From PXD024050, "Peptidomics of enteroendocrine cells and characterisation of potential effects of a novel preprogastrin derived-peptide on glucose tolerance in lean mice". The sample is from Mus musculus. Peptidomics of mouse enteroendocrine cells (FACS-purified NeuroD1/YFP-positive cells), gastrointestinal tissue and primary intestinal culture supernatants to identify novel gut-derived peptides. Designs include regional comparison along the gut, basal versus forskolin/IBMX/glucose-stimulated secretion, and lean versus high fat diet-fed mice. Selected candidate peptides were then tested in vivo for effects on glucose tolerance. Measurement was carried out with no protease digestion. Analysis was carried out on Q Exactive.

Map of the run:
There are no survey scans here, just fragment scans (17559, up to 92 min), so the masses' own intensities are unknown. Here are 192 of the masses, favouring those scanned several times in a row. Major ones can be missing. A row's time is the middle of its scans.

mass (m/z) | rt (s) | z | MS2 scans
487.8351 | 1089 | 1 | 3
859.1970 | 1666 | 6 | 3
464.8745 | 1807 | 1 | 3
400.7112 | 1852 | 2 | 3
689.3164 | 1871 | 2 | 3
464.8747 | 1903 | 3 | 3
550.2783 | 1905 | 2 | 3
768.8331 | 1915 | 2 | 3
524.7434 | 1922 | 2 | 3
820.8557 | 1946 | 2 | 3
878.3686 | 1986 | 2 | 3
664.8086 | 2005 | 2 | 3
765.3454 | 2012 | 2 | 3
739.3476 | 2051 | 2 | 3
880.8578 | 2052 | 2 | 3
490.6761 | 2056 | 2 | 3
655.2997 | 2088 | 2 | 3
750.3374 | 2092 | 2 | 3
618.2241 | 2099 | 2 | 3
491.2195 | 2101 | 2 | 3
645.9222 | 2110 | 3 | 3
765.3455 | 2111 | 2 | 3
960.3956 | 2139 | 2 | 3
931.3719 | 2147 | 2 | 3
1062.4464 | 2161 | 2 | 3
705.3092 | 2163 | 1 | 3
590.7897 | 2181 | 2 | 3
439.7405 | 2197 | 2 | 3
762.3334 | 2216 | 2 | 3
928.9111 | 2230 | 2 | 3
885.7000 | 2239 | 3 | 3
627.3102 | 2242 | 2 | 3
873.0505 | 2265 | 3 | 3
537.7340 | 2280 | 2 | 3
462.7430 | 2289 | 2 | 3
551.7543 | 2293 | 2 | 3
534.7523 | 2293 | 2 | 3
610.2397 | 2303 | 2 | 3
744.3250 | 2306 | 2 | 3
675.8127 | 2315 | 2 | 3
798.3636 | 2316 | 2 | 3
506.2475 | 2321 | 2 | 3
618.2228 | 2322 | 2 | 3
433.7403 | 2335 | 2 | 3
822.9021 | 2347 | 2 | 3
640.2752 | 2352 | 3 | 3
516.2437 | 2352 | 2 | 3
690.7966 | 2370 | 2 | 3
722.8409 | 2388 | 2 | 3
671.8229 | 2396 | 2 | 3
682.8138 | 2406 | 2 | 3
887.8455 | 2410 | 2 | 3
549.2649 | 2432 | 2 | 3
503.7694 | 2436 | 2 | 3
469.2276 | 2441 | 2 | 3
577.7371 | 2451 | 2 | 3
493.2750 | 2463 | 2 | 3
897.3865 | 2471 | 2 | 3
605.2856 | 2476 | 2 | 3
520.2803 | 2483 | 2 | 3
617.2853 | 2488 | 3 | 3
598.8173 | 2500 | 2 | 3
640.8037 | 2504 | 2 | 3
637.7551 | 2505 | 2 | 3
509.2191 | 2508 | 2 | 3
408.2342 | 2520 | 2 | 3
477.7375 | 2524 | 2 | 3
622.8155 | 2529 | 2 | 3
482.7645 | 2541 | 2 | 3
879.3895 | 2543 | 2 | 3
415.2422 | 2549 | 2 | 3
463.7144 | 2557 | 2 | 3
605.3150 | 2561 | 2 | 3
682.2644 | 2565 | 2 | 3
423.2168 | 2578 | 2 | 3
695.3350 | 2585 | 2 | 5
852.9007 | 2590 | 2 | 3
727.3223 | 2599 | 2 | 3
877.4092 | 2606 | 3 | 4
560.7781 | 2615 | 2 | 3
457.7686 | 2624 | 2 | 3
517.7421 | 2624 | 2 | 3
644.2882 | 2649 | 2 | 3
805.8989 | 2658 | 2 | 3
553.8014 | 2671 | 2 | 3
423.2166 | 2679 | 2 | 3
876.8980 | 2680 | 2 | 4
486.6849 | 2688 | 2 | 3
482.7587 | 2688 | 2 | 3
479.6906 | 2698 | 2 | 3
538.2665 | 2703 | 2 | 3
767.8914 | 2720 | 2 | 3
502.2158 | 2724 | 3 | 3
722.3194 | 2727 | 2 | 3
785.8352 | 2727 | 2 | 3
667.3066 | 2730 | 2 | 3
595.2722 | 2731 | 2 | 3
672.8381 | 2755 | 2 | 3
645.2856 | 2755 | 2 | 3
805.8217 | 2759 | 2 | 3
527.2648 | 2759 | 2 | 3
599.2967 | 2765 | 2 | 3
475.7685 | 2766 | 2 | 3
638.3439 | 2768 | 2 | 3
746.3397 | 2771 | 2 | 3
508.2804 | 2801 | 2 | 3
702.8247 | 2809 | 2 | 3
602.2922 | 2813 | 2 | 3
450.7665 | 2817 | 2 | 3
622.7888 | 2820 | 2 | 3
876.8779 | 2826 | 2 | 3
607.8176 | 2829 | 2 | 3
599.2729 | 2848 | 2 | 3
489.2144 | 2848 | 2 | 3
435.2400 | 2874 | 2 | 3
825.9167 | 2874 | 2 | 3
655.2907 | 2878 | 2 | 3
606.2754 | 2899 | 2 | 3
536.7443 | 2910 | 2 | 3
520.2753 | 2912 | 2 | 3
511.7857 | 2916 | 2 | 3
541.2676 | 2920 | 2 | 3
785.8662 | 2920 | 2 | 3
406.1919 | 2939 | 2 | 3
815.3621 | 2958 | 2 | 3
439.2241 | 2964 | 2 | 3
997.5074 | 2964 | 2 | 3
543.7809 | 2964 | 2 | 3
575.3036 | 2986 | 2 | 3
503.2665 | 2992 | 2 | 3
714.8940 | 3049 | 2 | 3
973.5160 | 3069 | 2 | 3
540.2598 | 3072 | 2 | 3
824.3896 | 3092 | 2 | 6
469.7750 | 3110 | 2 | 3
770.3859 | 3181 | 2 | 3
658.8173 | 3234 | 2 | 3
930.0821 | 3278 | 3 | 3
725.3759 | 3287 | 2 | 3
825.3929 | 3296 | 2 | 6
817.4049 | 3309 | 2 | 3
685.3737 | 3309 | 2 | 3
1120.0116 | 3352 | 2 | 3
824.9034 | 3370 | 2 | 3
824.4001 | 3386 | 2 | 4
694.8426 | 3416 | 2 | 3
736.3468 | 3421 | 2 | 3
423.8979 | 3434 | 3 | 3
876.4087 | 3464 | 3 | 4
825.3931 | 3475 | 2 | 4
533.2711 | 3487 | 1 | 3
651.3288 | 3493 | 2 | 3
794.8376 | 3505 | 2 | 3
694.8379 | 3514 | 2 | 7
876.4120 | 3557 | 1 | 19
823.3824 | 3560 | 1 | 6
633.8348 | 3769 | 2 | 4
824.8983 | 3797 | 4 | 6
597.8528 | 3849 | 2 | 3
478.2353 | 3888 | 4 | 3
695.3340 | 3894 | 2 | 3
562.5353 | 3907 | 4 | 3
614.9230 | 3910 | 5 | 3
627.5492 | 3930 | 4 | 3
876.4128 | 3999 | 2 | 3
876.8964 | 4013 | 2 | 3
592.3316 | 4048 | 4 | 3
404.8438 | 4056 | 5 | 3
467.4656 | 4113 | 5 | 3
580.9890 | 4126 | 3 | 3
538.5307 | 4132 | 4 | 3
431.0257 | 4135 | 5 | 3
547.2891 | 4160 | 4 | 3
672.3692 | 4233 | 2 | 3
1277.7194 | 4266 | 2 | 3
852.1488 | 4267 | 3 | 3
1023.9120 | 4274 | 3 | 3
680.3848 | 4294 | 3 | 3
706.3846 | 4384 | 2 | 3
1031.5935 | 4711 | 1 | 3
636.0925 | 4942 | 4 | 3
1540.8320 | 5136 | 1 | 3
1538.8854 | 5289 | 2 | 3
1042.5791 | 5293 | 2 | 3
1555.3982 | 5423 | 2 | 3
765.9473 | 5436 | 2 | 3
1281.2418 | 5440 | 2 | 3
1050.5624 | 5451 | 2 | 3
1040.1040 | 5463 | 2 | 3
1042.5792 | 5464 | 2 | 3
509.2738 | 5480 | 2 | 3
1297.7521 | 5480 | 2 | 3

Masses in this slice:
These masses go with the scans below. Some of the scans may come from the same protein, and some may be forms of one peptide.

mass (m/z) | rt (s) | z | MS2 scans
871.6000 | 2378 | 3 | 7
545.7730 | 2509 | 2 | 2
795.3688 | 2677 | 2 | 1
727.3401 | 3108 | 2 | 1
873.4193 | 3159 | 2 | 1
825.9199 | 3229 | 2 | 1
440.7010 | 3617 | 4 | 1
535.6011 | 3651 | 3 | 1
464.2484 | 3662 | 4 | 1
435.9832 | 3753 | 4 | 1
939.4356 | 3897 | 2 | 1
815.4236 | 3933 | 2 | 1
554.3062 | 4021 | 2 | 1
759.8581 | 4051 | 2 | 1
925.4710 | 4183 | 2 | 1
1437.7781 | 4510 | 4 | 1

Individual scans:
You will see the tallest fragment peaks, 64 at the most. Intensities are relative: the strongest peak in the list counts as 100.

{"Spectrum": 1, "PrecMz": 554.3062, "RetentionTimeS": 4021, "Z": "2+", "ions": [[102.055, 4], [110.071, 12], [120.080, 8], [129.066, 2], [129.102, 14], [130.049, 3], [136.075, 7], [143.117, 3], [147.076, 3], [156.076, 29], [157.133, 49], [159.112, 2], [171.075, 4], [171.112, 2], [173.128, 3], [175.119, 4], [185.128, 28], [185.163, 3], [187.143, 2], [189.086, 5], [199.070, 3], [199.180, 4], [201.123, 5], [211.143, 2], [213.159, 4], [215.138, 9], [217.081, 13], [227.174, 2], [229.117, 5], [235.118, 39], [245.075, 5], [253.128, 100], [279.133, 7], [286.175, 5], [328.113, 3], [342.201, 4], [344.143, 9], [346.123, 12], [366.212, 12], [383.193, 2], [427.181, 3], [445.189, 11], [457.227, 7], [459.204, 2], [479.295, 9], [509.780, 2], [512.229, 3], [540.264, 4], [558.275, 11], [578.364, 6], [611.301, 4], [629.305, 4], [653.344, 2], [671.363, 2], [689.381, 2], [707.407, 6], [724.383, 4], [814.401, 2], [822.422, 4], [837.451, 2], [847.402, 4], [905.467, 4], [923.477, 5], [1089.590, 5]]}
Ranked matches: {"ALTDEVIIPH": "99%"}
Source protein: Catenin delta-1 (Ctnnd1, P30999)
Peak assignments: 102.06 -> imm. E, 110.07 -> imm. H, 156.08 -> y1, 157.13 -> a2, 185.13 -> b2, 185.16 -> int VI-CO, 187.14 -> int LT-CO, 189.09 -> int TD-CO, 199.07 -> int TD-H2O, 199.18 -> int II-CO, 201.12 -> int EV-CO, 211.14 -> int IP, 213.16 -> int VI, 215.14 -> int LT, 217.08 -> int TD, 227.17 -> int II, 229.12 -> int EV, 235.12 -> y2-H2O, 245.08 -> int DE, 253.13 -> y2, 286.18 -> b3, 328.11 -> int TDE-H2O, 342.20 -> int EVI, 344.14 -> int DEV, 346.12 -> int TDE, 366.21 -> y3, 383.19 -> b4-H2O, 445.19 -> int TDEV, 457.23 -> int DEVI, 459.20 -> int LTDE, 479.30 -> y4, 509.78 -> y9-H2O++, 512.23 -> b5-H2O, 578.36 -> y5, 611.30 -> b6-H2O, 629.31 -> b6, 707.41 -> y6, 724.38 -> b7-H2O, 905.47 -> y8-H2O, 923.48 -> y8

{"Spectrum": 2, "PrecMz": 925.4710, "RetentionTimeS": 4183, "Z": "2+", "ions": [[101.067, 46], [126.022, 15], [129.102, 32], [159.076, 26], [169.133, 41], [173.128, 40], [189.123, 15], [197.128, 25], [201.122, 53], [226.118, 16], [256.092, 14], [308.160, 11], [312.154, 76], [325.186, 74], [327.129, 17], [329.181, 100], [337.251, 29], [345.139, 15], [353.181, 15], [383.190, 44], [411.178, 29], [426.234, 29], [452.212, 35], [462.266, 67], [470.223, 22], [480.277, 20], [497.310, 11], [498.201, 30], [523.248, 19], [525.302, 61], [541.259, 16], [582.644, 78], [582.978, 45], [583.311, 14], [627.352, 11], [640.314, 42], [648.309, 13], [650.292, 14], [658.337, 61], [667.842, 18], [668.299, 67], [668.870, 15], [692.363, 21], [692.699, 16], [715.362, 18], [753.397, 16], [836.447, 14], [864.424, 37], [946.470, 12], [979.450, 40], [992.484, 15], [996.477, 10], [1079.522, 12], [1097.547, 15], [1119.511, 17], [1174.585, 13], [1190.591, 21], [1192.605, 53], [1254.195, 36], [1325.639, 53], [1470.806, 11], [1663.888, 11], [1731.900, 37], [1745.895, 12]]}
Ranked matches: {"TVQPVPMGPDGLPVDASAV": "90%"}
Source protein: Catenin delta-1 (Ctnnd1, P30999)
Peak assignments: 173.13 -> a2, 189.12 -> y2, 201.12 -> b2, 312.15 -> b3-NH3, 325.19 -> int VQP, 327.13 -> int GPDG, 329.18 -> b3, 345.14 -> int DASA, 383.19 -> int PDGL, 426.23 -> b4, 470.22 -> int PVDAS, 497.31 -> a5, 498.20 -> int PMGPD, 525.30 -> b5, 541.26 -> int PVDASA, 658.34 -> y7, 753.40 -> b7, 1079.52 -> b11, 1097.55 -> y12, 1174.59 -> b12-H2O, 1192.61 -> b12, 1325.64 -> y14

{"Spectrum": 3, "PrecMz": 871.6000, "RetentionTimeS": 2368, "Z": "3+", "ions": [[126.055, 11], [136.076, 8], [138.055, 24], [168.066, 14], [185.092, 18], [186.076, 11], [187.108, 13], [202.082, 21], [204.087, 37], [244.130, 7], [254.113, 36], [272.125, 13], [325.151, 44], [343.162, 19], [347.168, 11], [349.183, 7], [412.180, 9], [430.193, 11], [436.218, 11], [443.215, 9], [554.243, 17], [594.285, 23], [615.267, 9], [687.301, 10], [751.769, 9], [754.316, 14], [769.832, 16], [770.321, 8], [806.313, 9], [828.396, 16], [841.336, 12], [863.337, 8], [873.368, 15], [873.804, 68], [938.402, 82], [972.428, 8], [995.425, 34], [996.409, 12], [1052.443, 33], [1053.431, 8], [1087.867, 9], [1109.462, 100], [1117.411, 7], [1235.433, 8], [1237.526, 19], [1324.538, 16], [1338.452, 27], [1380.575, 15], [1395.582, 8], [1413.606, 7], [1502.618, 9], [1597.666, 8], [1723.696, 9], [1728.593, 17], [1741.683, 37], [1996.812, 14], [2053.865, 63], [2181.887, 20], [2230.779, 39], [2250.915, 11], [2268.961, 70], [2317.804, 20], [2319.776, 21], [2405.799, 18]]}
Ranked matches: not identified

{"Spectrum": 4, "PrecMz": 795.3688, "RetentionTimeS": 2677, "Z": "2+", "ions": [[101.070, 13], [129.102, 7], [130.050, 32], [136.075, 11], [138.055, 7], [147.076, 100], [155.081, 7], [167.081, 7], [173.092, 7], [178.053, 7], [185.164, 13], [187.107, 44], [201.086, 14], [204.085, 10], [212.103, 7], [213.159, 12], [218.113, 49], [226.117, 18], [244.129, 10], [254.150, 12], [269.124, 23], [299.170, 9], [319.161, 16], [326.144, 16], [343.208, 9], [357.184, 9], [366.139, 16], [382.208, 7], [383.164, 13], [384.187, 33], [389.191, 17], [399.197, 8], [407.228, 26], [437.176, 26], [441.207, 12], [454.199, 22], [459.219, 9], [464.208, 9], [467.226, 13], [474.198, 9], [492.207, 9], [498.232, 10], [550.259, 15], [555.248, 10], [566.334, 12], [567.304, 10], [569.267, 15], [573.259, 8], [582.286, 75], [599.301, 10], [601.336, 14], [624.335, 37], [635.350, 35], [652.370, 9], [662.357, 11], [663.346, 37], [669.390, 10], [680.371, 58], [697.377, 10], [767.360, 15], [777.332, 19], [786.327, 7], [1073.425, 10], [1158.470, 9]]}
Ranked matches: {"VLSGQDDEEQGLTAQ": "90%"}
Source protein: Vesicle transport protein SFT2A (Sft2d1, Q5SSN7)
Peak assignments: 101.07 -> imm. Q, 130.05 -> y1-NH3, 147.08 -> y1, 185.16 -> a2, 201.09 -> y2-NH3, 213.16 -> b2, 218.11 -> y2, 299.17 -> int QGL, 319.16 -> y3, 582.29 -> b6-H2O

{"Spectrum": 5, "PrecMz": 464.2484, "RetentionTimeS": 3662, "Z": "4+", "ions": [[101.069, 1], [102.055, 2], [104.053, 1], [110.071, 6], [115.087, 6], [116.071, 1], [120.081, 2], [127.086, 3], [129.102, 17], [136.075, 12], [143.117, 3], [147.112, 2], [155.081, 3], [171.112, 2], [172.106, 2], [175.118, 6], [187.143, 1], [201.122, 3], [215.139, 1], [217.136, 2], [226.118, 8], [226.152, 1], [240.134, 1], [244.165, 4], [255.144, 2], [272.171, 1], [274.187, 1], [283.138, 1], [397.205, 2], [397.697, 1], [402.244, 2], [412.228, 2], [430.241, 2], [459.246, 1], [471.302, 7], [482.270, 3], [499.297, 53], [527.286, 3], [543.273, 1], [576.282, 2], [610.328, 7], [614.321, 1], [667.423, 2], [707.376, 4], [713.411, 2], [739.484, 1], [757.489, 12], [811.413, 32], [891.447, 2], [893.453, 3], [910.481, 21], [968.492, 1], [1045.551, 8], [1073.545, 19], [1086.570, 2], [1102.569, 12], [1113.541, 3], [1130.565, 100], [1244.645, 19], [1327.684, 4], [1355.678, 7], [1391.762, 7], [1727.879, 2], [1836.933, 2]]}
Ranked matches: {"RAPSRQDVYGPQPQVR": "99%"}
Source protein: Catenin delta-1 (Ctnnd1, P30999)
Peak assignments: 127.09 -> int GP-CO, 136.08 -> imm. Y, 155.08 -> int GP, 175.12 -> y1, 226.12 -> int PQ, 274.19 -> y2, 283.14 -> int GPQ, 397.21 -> b7-H2O++, 397.70 -> b7-NH3++, 402.24 -> y3, 412.23 -> b4, 482.27 -> y4-NH3, 499.30 -> y4, 610.33 -> y5-NH3, 707.38 -> y6-NH3, 811.41 -> b7, 893.45 -> b8-NH3, 910.48 -> b8, 1045.55 -> a9, 1073.55 -> b9, 1102.57 -> a10, 1113.54 -> b10-NH3, 1130.57 -> b10, 1327.68 -> a12, 1355.68 -> b12

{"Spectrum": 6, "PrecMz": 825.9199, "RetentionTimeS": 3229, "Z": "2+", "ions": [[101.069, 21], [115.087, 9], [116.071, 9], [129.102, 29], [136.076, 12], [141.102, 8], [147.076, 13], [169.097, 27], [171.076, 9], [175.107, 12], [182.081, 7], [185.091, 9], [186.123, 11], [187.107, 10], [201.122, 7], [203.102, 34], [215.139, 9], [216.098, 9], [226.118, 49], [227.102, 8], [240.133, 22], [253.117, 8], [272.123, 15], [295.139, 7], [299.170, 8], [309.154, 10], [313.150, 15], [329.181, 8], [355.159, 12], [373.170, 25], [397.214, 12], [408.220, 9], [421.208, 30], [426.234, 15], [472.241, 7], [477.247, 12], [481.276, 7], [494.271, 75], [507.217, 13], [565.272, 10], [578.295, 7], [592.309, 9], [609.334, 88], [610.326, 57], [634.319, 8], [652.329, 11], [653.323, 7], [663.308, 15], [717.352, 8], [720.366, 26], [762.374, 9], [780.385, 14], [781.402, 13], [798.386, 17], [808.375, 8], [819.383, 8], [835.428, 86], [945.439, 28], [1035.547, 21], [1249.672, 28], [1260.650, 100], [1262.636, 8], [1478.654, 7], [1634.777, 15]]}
Ranked matches: {"TTSTPQSLPEPPNGKP": "90%"}
Source protein: Late secretory pathway protein AVL9 homolog (Avl9, Q80U56)
Peak assignments: 101.07 -> imm. Q, 116.07 -> y1, 175.11 -> a2, 185.09 -> b2-H2O, 203.10 -> b2, 272.12 -> b3-H2O, 295.14 -> int PQS-H2O, 309.15 -> int PPN, 313.15 -> int PQS, 329.18 -> int QSL, 373.17 -> b4-H2O, 421.21 -> int PEPP, 426.23 -> int PQSL, 494.27 -> int PPNGK, 592.31 -> y6-NH3, 609.33 -> y6, 652.33 -> int PQSLPE, 720.37 -> y7-H2O, 835.43 -> y8, 1035.55 -> y10, 1260.65 -> y12

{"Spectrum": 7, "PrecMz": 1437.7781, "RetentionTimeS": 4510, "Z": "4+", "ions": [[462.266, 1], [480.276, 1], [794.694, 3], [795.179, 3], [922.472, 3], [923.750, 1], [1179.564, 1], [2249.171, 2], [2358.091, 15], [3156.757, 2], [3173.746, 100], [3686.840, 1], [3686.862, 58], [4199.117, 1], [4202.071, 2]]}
Ranked matches: none found

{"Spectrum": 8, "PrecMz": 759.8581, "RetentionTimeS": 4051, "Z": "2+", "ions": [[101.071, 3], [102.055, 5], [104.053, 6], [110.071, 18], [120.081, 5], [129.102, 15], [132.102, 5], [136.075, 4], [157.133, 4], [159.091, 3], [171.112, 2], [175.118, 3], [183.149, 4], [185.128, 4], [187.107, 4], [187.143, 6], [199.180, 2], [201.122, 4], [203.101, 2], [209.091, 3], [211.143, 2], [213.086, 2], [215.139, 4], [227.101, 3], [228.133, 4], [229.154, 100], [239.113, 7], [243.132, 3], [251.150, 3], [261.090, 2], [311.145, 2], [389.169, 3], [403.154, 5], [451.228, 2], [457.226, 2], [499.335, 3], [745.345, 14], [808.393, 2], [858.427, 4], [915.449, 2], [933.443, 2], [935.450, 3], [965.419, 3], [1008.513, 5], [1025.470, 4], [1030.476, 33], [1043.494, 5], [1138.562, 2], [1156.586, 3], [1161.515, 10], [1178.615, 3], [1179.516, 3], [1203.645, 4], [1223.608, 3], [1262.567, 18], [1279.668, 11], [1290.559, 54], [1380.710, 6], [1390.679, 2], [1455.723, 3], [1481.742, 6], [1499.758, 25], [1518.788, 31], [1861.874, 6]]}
Ranked matches: {"TLDRSGDLGDMEPL": "99%"}
Source protein: Catenin delta-1 (Ctnnd1, P30999)
Peak assignments: 102.06 -> imm. E, 104.05 -> imm. M, 132.10 -> y1, 171.11 -> int LG, 187.14 -> a2, 209.09 -> int EP-H2O, 211.14 -> y2-H2O, 215.14 -> b2, 227.10 -> int EP, 229.15 -> y2, 261.09 -> int ME, 745.35 -> b7, 858.43 -> b8, 915.45 -> b9, 1030.48 -> b10, 1161.52 -> b11, 1262.57 -> a12, 1290.56 -> b12

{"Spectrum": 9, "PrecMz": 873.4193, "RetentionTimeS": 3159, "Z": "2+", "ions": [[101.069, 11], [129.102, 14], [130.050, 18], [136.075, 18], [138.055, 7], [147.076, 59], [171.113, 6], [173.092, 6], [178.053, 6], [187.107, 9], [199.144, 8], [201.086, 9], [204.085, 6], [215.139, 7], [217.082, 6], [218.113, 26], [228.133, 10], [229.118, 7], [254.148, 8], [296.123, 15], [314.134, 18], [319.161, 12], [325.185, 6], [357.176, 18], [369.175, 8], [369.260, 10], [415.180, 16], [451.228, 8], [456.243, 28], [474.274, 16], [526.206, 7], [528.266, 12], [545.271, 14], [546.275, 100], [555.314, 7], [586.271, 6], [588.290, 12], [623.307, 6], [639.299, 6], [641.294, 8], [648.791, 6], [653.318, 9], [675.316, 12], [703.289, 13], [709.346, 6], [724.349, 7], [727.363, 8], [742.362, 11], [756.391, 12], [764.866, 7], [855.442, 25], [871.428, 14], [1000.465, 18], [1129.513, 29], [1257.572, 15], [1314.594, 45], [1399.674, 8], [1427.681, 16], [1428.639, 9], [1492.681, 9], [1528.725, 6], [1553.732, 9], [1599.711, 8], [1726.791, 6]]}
Compared with scan 4, the neutral mass is about 156.10 Da heavier. The peaks in common include that scan's y1, y2 and y3. Shifted by that mass: that scan's b2 to 369.26 (b3 here).
Ranked matches: {"RVLSGQDDEEQGLTAQ": "99%"}
Source protein: Vesicle transport protein SFT2A (Sft2d1, Q5SSN7)
Peak assignments: 130.05 -> y1-NH3, 147.08 -> y1, 201.09 -> y2-NH3, 218.11 -> y2, 319.16 -> y3, 369.26 -> b3, 648.79 -> b12-H2O++, 764.87 -> b14++, 871.43 -> b8, 1000.47 -> b9, 1129.51 -> b10, 1257.57 -> b11, 1314.59 -> b12, 1399.67 -> a13, 1427.68 -> b13, 1528.73 -> b14

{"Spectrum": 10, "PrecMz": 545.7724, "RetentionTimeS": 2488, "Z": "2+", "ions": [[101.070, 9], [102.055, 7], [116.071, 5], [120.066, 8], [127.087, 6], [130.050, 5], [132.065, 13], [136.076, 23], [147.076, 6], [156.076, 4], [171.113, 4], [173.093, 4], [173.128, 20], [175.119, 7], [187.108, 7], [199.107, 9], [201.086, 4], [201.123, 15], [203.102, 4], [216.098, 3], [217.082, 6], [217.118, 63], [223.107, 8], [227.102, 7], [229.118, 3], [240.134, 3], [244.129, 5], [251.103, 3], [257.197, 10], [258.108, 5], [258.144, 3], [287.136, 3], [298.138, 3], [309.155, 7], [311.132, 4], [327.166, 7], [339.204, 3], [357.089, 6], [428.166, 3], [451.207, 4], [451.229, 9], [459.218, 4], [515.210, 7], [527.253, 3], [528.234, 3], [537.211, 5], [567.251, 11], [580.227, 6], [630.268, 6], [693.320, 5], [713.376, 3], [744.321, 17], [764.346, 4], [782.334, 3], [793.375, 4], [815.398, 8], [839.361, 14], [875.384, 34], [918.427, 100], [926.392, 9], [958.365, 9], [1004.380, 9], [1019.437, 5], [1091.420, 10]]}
Ranked matches: {"SLGSVGSSAQPT": "70%"}
Source protein: Nuclear pore glycoprotein p62 (Nup62, Q63850), if the peptide is right
Peak assignments: 101.07 -> imm. Q, 102.06 -> y1-H2O, 120.07 -> y1, 173.13 -> a2, 199.11 -> y2-H2O, 201.12 -> b2, 217.12 -> y2, 240.13 -> b3-H2O, 244.13 -> int GSV, 258.14 -> b3, 287.14 -> int SAQ, 327.17 -> b4-H2O, 630.27 -> y7-NH3, 815.40 -> y9-H2O

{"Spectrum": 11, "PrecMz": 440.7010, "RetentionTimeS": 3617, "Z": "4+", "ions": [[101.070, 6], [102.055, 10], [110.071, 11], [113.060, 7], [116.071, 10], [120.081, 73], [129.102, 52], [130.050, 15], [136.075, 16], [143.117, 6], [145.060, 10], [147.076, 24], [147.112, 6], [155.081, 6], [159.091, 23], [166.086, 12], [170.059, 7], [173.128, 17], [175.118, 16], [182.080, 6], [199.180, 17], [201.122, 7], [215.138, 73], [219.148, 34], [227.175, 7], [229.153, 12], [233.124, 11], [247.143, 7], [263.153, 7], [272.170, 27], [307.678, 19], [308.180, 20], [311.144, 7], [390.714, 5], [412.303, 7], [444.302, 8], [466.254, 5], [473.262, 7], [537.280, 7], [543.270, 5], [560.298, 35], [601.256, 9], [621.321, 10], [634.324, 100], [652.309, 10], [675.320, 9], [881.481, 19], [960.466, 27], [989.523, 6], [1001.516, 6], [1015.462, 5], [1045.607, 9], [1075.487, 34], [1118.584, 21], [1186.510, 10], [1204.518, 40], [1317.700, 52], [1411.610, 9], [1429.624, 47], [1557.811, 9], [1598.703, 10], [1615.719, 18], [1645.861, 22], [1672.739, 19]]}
Ranked matches: {"SGWEREPNEDC[Carbamidomethyl]KPR": "99%"}
Source protein: Catenin delta-1 (Ctnnd1, P30999)
Peak assignments: 102.06 -> imm. E, 145.06 -> b2, 159.09 -> imm. W, 175.12 -> y1, 272.17 -> y2, 543.27 -> y4-NH3, 560.30 -> y4, 675.32 -> y5, 1015.46 -> y8, 1429.62 -> y11, 1598.70 -> y12-NH3, 1615.72 -> y12, 1672.74 -> y13

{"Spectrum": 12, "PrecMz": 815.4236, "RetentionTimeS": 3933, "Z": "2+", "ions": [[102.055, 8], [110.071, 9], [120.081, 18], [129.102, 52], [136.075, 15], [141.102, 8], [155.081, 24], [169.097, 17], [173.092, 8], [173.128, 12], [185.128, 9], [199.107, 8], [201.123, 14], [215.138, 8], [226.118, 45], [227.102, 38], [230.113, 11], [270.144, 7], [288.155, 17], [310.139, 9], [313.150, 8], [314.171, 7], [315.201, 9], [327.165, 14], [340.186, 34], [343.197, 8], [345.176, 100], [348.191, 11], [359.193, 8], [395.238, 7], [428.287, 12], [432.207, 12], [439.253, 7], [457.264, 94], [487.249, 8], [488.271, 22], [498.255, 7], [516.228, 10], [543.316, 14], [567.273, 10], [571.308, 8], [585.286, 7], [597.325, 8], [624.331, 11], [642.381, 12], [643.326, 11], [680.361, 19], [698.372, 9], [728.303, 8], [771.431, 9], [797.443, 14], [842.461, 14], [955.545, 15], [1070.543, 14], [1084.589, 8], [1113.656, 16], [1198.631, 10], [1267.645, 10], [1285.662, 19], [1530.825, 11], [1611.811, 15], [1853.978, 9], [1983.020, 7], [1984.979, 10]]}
Ranked matches: {"SLKVDVEALENSPGAT": "99%"}
Source protein: Signal recognition particle subunit SRP72 (Srp72, F8VQC1)
Peak assignments: 102.06 -> y1-H2O, 173.09 -> y2-H2O, 173.13 -> a2, 201.12 -> b2, 226.12 -> int PGA, 230.11 -> y3-H2O, 313.15 -> int SPGA, 314.17 -> int VDV, 327.17 -> y4-H2O, 343.20 -> int KVD, 345.18 -> y4, 428.29 -> b4, 432.21 -> y5, 543.32 -> b5, 642.38 -> b6, 771.43 -> b7, 842.46 -> b8, 955.55 -> b9, 1084.59 -> b10, 1198.63 -> b11, 1267.65 -> b12-H2O, 1285.66 -> b12

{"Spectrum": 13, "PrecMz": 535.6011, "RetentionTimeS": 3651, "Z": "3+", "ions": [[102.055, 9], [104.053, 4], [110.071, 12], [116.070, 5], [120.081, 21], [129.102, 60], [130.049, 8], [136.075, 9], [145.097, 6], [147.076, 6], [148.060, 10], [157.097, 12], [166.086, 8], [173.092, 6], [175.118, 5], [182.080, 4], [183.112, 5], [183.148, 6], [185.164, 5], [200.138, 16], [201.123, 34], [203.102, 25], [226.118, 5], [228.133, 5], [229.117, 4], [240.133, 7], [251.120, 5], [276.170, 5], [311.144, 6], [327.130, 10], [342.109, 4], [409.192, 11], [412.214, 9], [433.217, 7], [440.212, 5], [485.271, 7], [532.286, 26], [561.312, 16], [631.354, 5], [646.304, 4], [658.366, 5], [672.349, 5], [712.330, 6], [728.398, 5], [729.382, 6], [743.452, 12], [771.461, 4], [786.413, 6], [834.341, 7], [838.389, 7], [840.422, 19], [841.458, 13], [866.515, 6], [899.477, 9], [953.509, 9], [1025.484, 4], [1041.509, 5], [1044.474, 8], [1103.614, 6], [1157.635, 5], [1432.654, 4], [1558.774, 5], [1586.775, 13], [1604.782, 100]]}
Ranked matches: {"RFEKPLEEKGEGGE": "90%"}
Source protein: SERPINE1 mRNA-binding protein 1 (Serbp1, Q9CY58)
Peak assignments: 102.06 -> imm. E, 120.08 -> imm. F, 130.05 -> y1-H2O, 148.06 -> y1, 433.22 -> b3, 561.31 -> b4, 658.37 -> b5, 672.35 -> b11++, 729.38 -> b13++, 743.45 -> a6, 771.46 -> b6, 834.34 -> y8, 1044.47 -> y10, 1157.64 -> b9, 1604.78 -> prec

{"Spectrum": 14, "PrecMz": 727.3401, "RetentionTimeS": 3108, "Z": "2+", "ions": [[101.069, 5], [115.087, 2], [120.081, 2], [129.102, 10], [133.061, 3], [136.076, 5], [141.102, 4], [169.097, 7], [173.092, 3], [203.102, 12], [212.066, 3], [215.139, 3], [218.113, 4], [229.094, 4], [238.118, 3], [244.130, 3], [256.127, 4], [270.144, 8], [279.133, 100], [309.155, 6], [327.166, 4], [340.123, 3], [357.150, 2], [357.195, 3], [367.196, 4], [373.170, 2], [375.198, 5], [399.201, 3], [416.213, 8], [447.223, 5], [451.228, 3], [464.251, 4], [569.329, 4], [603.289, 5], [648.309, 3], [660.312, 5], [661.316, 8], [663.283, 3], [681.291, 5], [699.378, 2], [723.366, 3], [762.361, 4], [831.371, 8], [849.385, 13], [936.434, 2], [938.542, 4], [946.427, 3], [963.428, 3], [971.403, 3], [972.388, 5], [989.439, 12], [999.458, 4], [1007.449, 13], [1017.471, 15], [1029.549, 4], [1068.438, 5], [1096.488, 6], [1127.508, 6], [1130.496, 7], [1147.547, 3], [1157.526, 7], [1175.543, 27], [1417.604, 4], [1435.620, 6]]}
Ranked matches: {"ASPAPSHNSGTPAPY": "98%"}
Source protein: CCR4-NOT transcription complex subunit 3 (Cnot3, Q8K0V4)
Peak assignments: 136.08 -> imm. Y, 141.10 -> int PA-CO, 169.10 -> int PA, 238.12 -> b3-H2O, 256.13 -> b3, 270.14 -> int TPA, 279.13 -> y2, 309.16 -> b4-H2O, 327.17 -> b4, 367.20 -> int TPAP, 373.17 -> b8-NH3++, 447.22 -> y4, 648.31 -> b7, 831.37 -> b9-H2O, 849.39 -> b9, 989.44 -> b11-H2O, 1007.45 -> b11, 1127.51 -> y11, 1147.55 -> a13, 1157.53 -> b13-H2O, 1175.54 -> b13

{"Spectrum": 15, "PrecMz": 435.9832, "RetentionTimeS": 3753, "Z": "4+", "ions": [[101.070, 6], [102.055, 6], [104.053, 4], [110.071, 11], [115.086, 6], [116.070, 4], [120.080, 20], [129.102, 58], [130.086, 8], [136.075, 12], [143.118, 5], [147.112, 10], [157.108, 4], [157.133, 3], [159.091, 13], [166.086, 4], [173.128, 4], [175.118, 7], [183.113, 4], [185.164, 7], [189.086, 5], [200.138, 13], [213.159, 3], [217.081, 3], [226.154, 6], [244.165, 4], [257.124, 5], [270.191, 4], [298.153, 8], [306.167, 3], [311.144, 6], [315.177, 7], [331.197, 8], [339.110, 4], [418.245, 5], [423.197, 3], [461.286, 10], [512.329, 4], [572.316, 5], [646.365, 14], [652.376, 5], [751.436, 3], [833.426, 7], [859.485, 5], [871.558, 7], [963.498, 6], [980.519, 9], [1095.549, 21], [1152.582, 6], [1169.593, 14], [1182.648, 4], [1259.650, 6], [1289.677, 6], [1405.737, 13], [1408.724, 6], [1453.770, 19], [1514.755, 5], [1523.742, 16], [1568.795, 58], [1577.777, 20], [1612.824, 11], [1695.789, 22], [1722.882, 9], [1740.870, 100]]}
Ranked matches: {"NIRKPNEGADGQWKK": "90%"}
Source protein: SERPINE1 mRNA-binding protein 1 (Serbp1, Q9CY58)
Peak assignments: 101.07 -> imm. Q, 102.06 -> imm. E, 129.10 -> y1-H2O, 130.09 -> y1-NH3, 147.11 -> y1, 159.09 -> imm. W, 200.14 -> a2, 315.18 -> y5-NH3++, 461.29 -> y3, 512.33 -> b4, 572.32 -> y4-NH3, 646.37 -> y5, 963.50 -> b9-NH3, 980.52 -> b9, 1095.55 -> b10, 1152.58 -> b11, 1577.78 -> b14-NH3

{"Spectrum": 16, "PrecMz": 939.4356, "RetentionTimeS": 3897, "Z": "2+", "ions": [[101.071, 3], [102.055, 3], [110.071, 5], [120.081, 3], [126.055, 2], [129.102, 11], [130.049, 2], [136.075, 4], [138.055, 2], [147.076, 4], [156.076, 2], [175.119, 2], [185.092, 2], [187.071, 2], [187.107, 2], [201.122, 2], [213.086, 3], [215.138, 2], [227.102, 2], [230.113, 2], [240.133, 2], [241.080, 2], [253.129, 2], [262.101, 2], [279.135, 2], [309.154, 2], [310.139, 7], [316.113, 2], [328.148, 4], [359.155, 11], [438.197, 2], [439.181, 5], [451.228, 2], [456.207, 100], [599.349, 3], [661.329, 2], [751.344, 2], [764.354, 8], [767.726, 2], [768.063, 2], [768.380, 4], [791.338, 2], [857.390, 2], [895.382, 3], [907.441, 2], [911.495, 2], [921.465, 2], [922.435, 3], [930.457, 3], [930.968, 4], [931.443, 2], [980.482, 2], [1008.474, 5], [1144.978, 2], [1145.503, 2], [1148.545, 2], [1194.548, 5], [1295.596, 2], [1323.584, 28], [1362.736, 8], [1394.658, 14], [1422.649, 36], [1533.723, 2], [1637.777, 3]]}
Ranked matches: {"LRSYEDMIGEEVPPDQ": "99%"}
Source protein: Catenin delta-1 (Ctnnd1, P30999)
Peak assignments: 101.07 -> imm. Q, 102.06 -> imm. E, 130.05 -> y1-NH3, 136.08 -> imm. Y, 147.08 -> y1, 185.09 -> int PD-CO, 187.07 -> int GE, 213.09 -> int PD, 262.10 -> y2, 310.14 -> int PPD, 316.11 -> int GEE, 359.16 -> y3, 438.20 -> y4-H2O, 439.18 -> y4-NH3, 456.21 -> y4, 751.34 -> b13-H2O++, 764.35 -> b6, 857.39 -> b15-H2O++, 980.48 -> a8, 1008.47 -> b8, 1194.55 -> b10, 1295.60 -> a11, 1323.58 -> b11, 1394.66 -> a12, 1422.65 -> b12

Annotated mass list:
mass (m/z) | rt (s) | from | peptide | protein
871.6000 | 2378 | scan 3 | unassigned | -
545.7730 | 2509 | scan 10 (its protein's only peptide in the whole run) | SLGSVGSSAQPT (uncertain) | Nup62, if the peptide is right (rests on one peptide)
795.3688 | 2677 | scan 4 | VLSGQDDEEQGLTAQ | Sft2d1
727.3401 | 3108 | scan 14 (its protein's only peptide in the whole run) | ASPAPSHNSGTPAPY | Cnot3 (rests on one peptide)
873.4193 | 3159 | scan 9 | RVLSGQDDEEQGLTAQ | Sft2d1
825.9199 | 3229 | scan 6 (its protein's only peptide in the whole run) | TTSTPQSLPEPPNGKP | Avl9 (rests on one peptide)
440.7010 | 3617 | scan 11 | SGWEREPNEDC[Carbamidomethyl]KPR | Ctnnd1
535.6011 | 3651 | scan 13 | RFEKPLEEKGEGGE | Serbp1
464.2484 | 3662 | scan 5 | RAPSRQDVYGPQPQVR | Ctnnd1
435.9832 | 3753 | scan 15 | NIRKPNEGADGQWKK | Serbp1
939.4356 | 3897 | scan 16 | LRSYEDMIGEEVPPDQ | Ctnnd1
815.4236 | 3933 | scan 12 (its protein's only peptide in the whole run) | SLKVDVEALENSPGAT | Srp72 (rests on one peptide)
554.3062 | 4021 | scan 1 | ALTDEVIIPH | Ctnnd1
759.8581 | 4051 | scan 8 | TLDRSGDLGDMEPL | Ctnnd1
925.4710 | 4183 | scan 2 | TVQPVPMGPDGLPVDASAV | Ctnnd1
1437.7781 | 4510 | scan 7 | unassigned | -

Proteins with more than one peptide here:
- Scans 1, 2, 5, 8, 11 and 16: 6 peptides of Catenin delta-1 (Ctnnd1, P30999). These scans cover residues 152-170, 249-264, 318-333, 496-519 and 916-929 of its 938 residues.
- Scans 4 and 9: 2 peptides of Vesicle transport protein SFT2A (Sft2d1, Q5SSN7). These scans cover residues 6-21 of its 159 residues.
- Scans 13 and 15: 2 peptides of SERPINE1 mRNA-binding protein 1 (Serbp1, Q9CY58). These scans cover residues 137-150 and 306-320 of its 407 residues.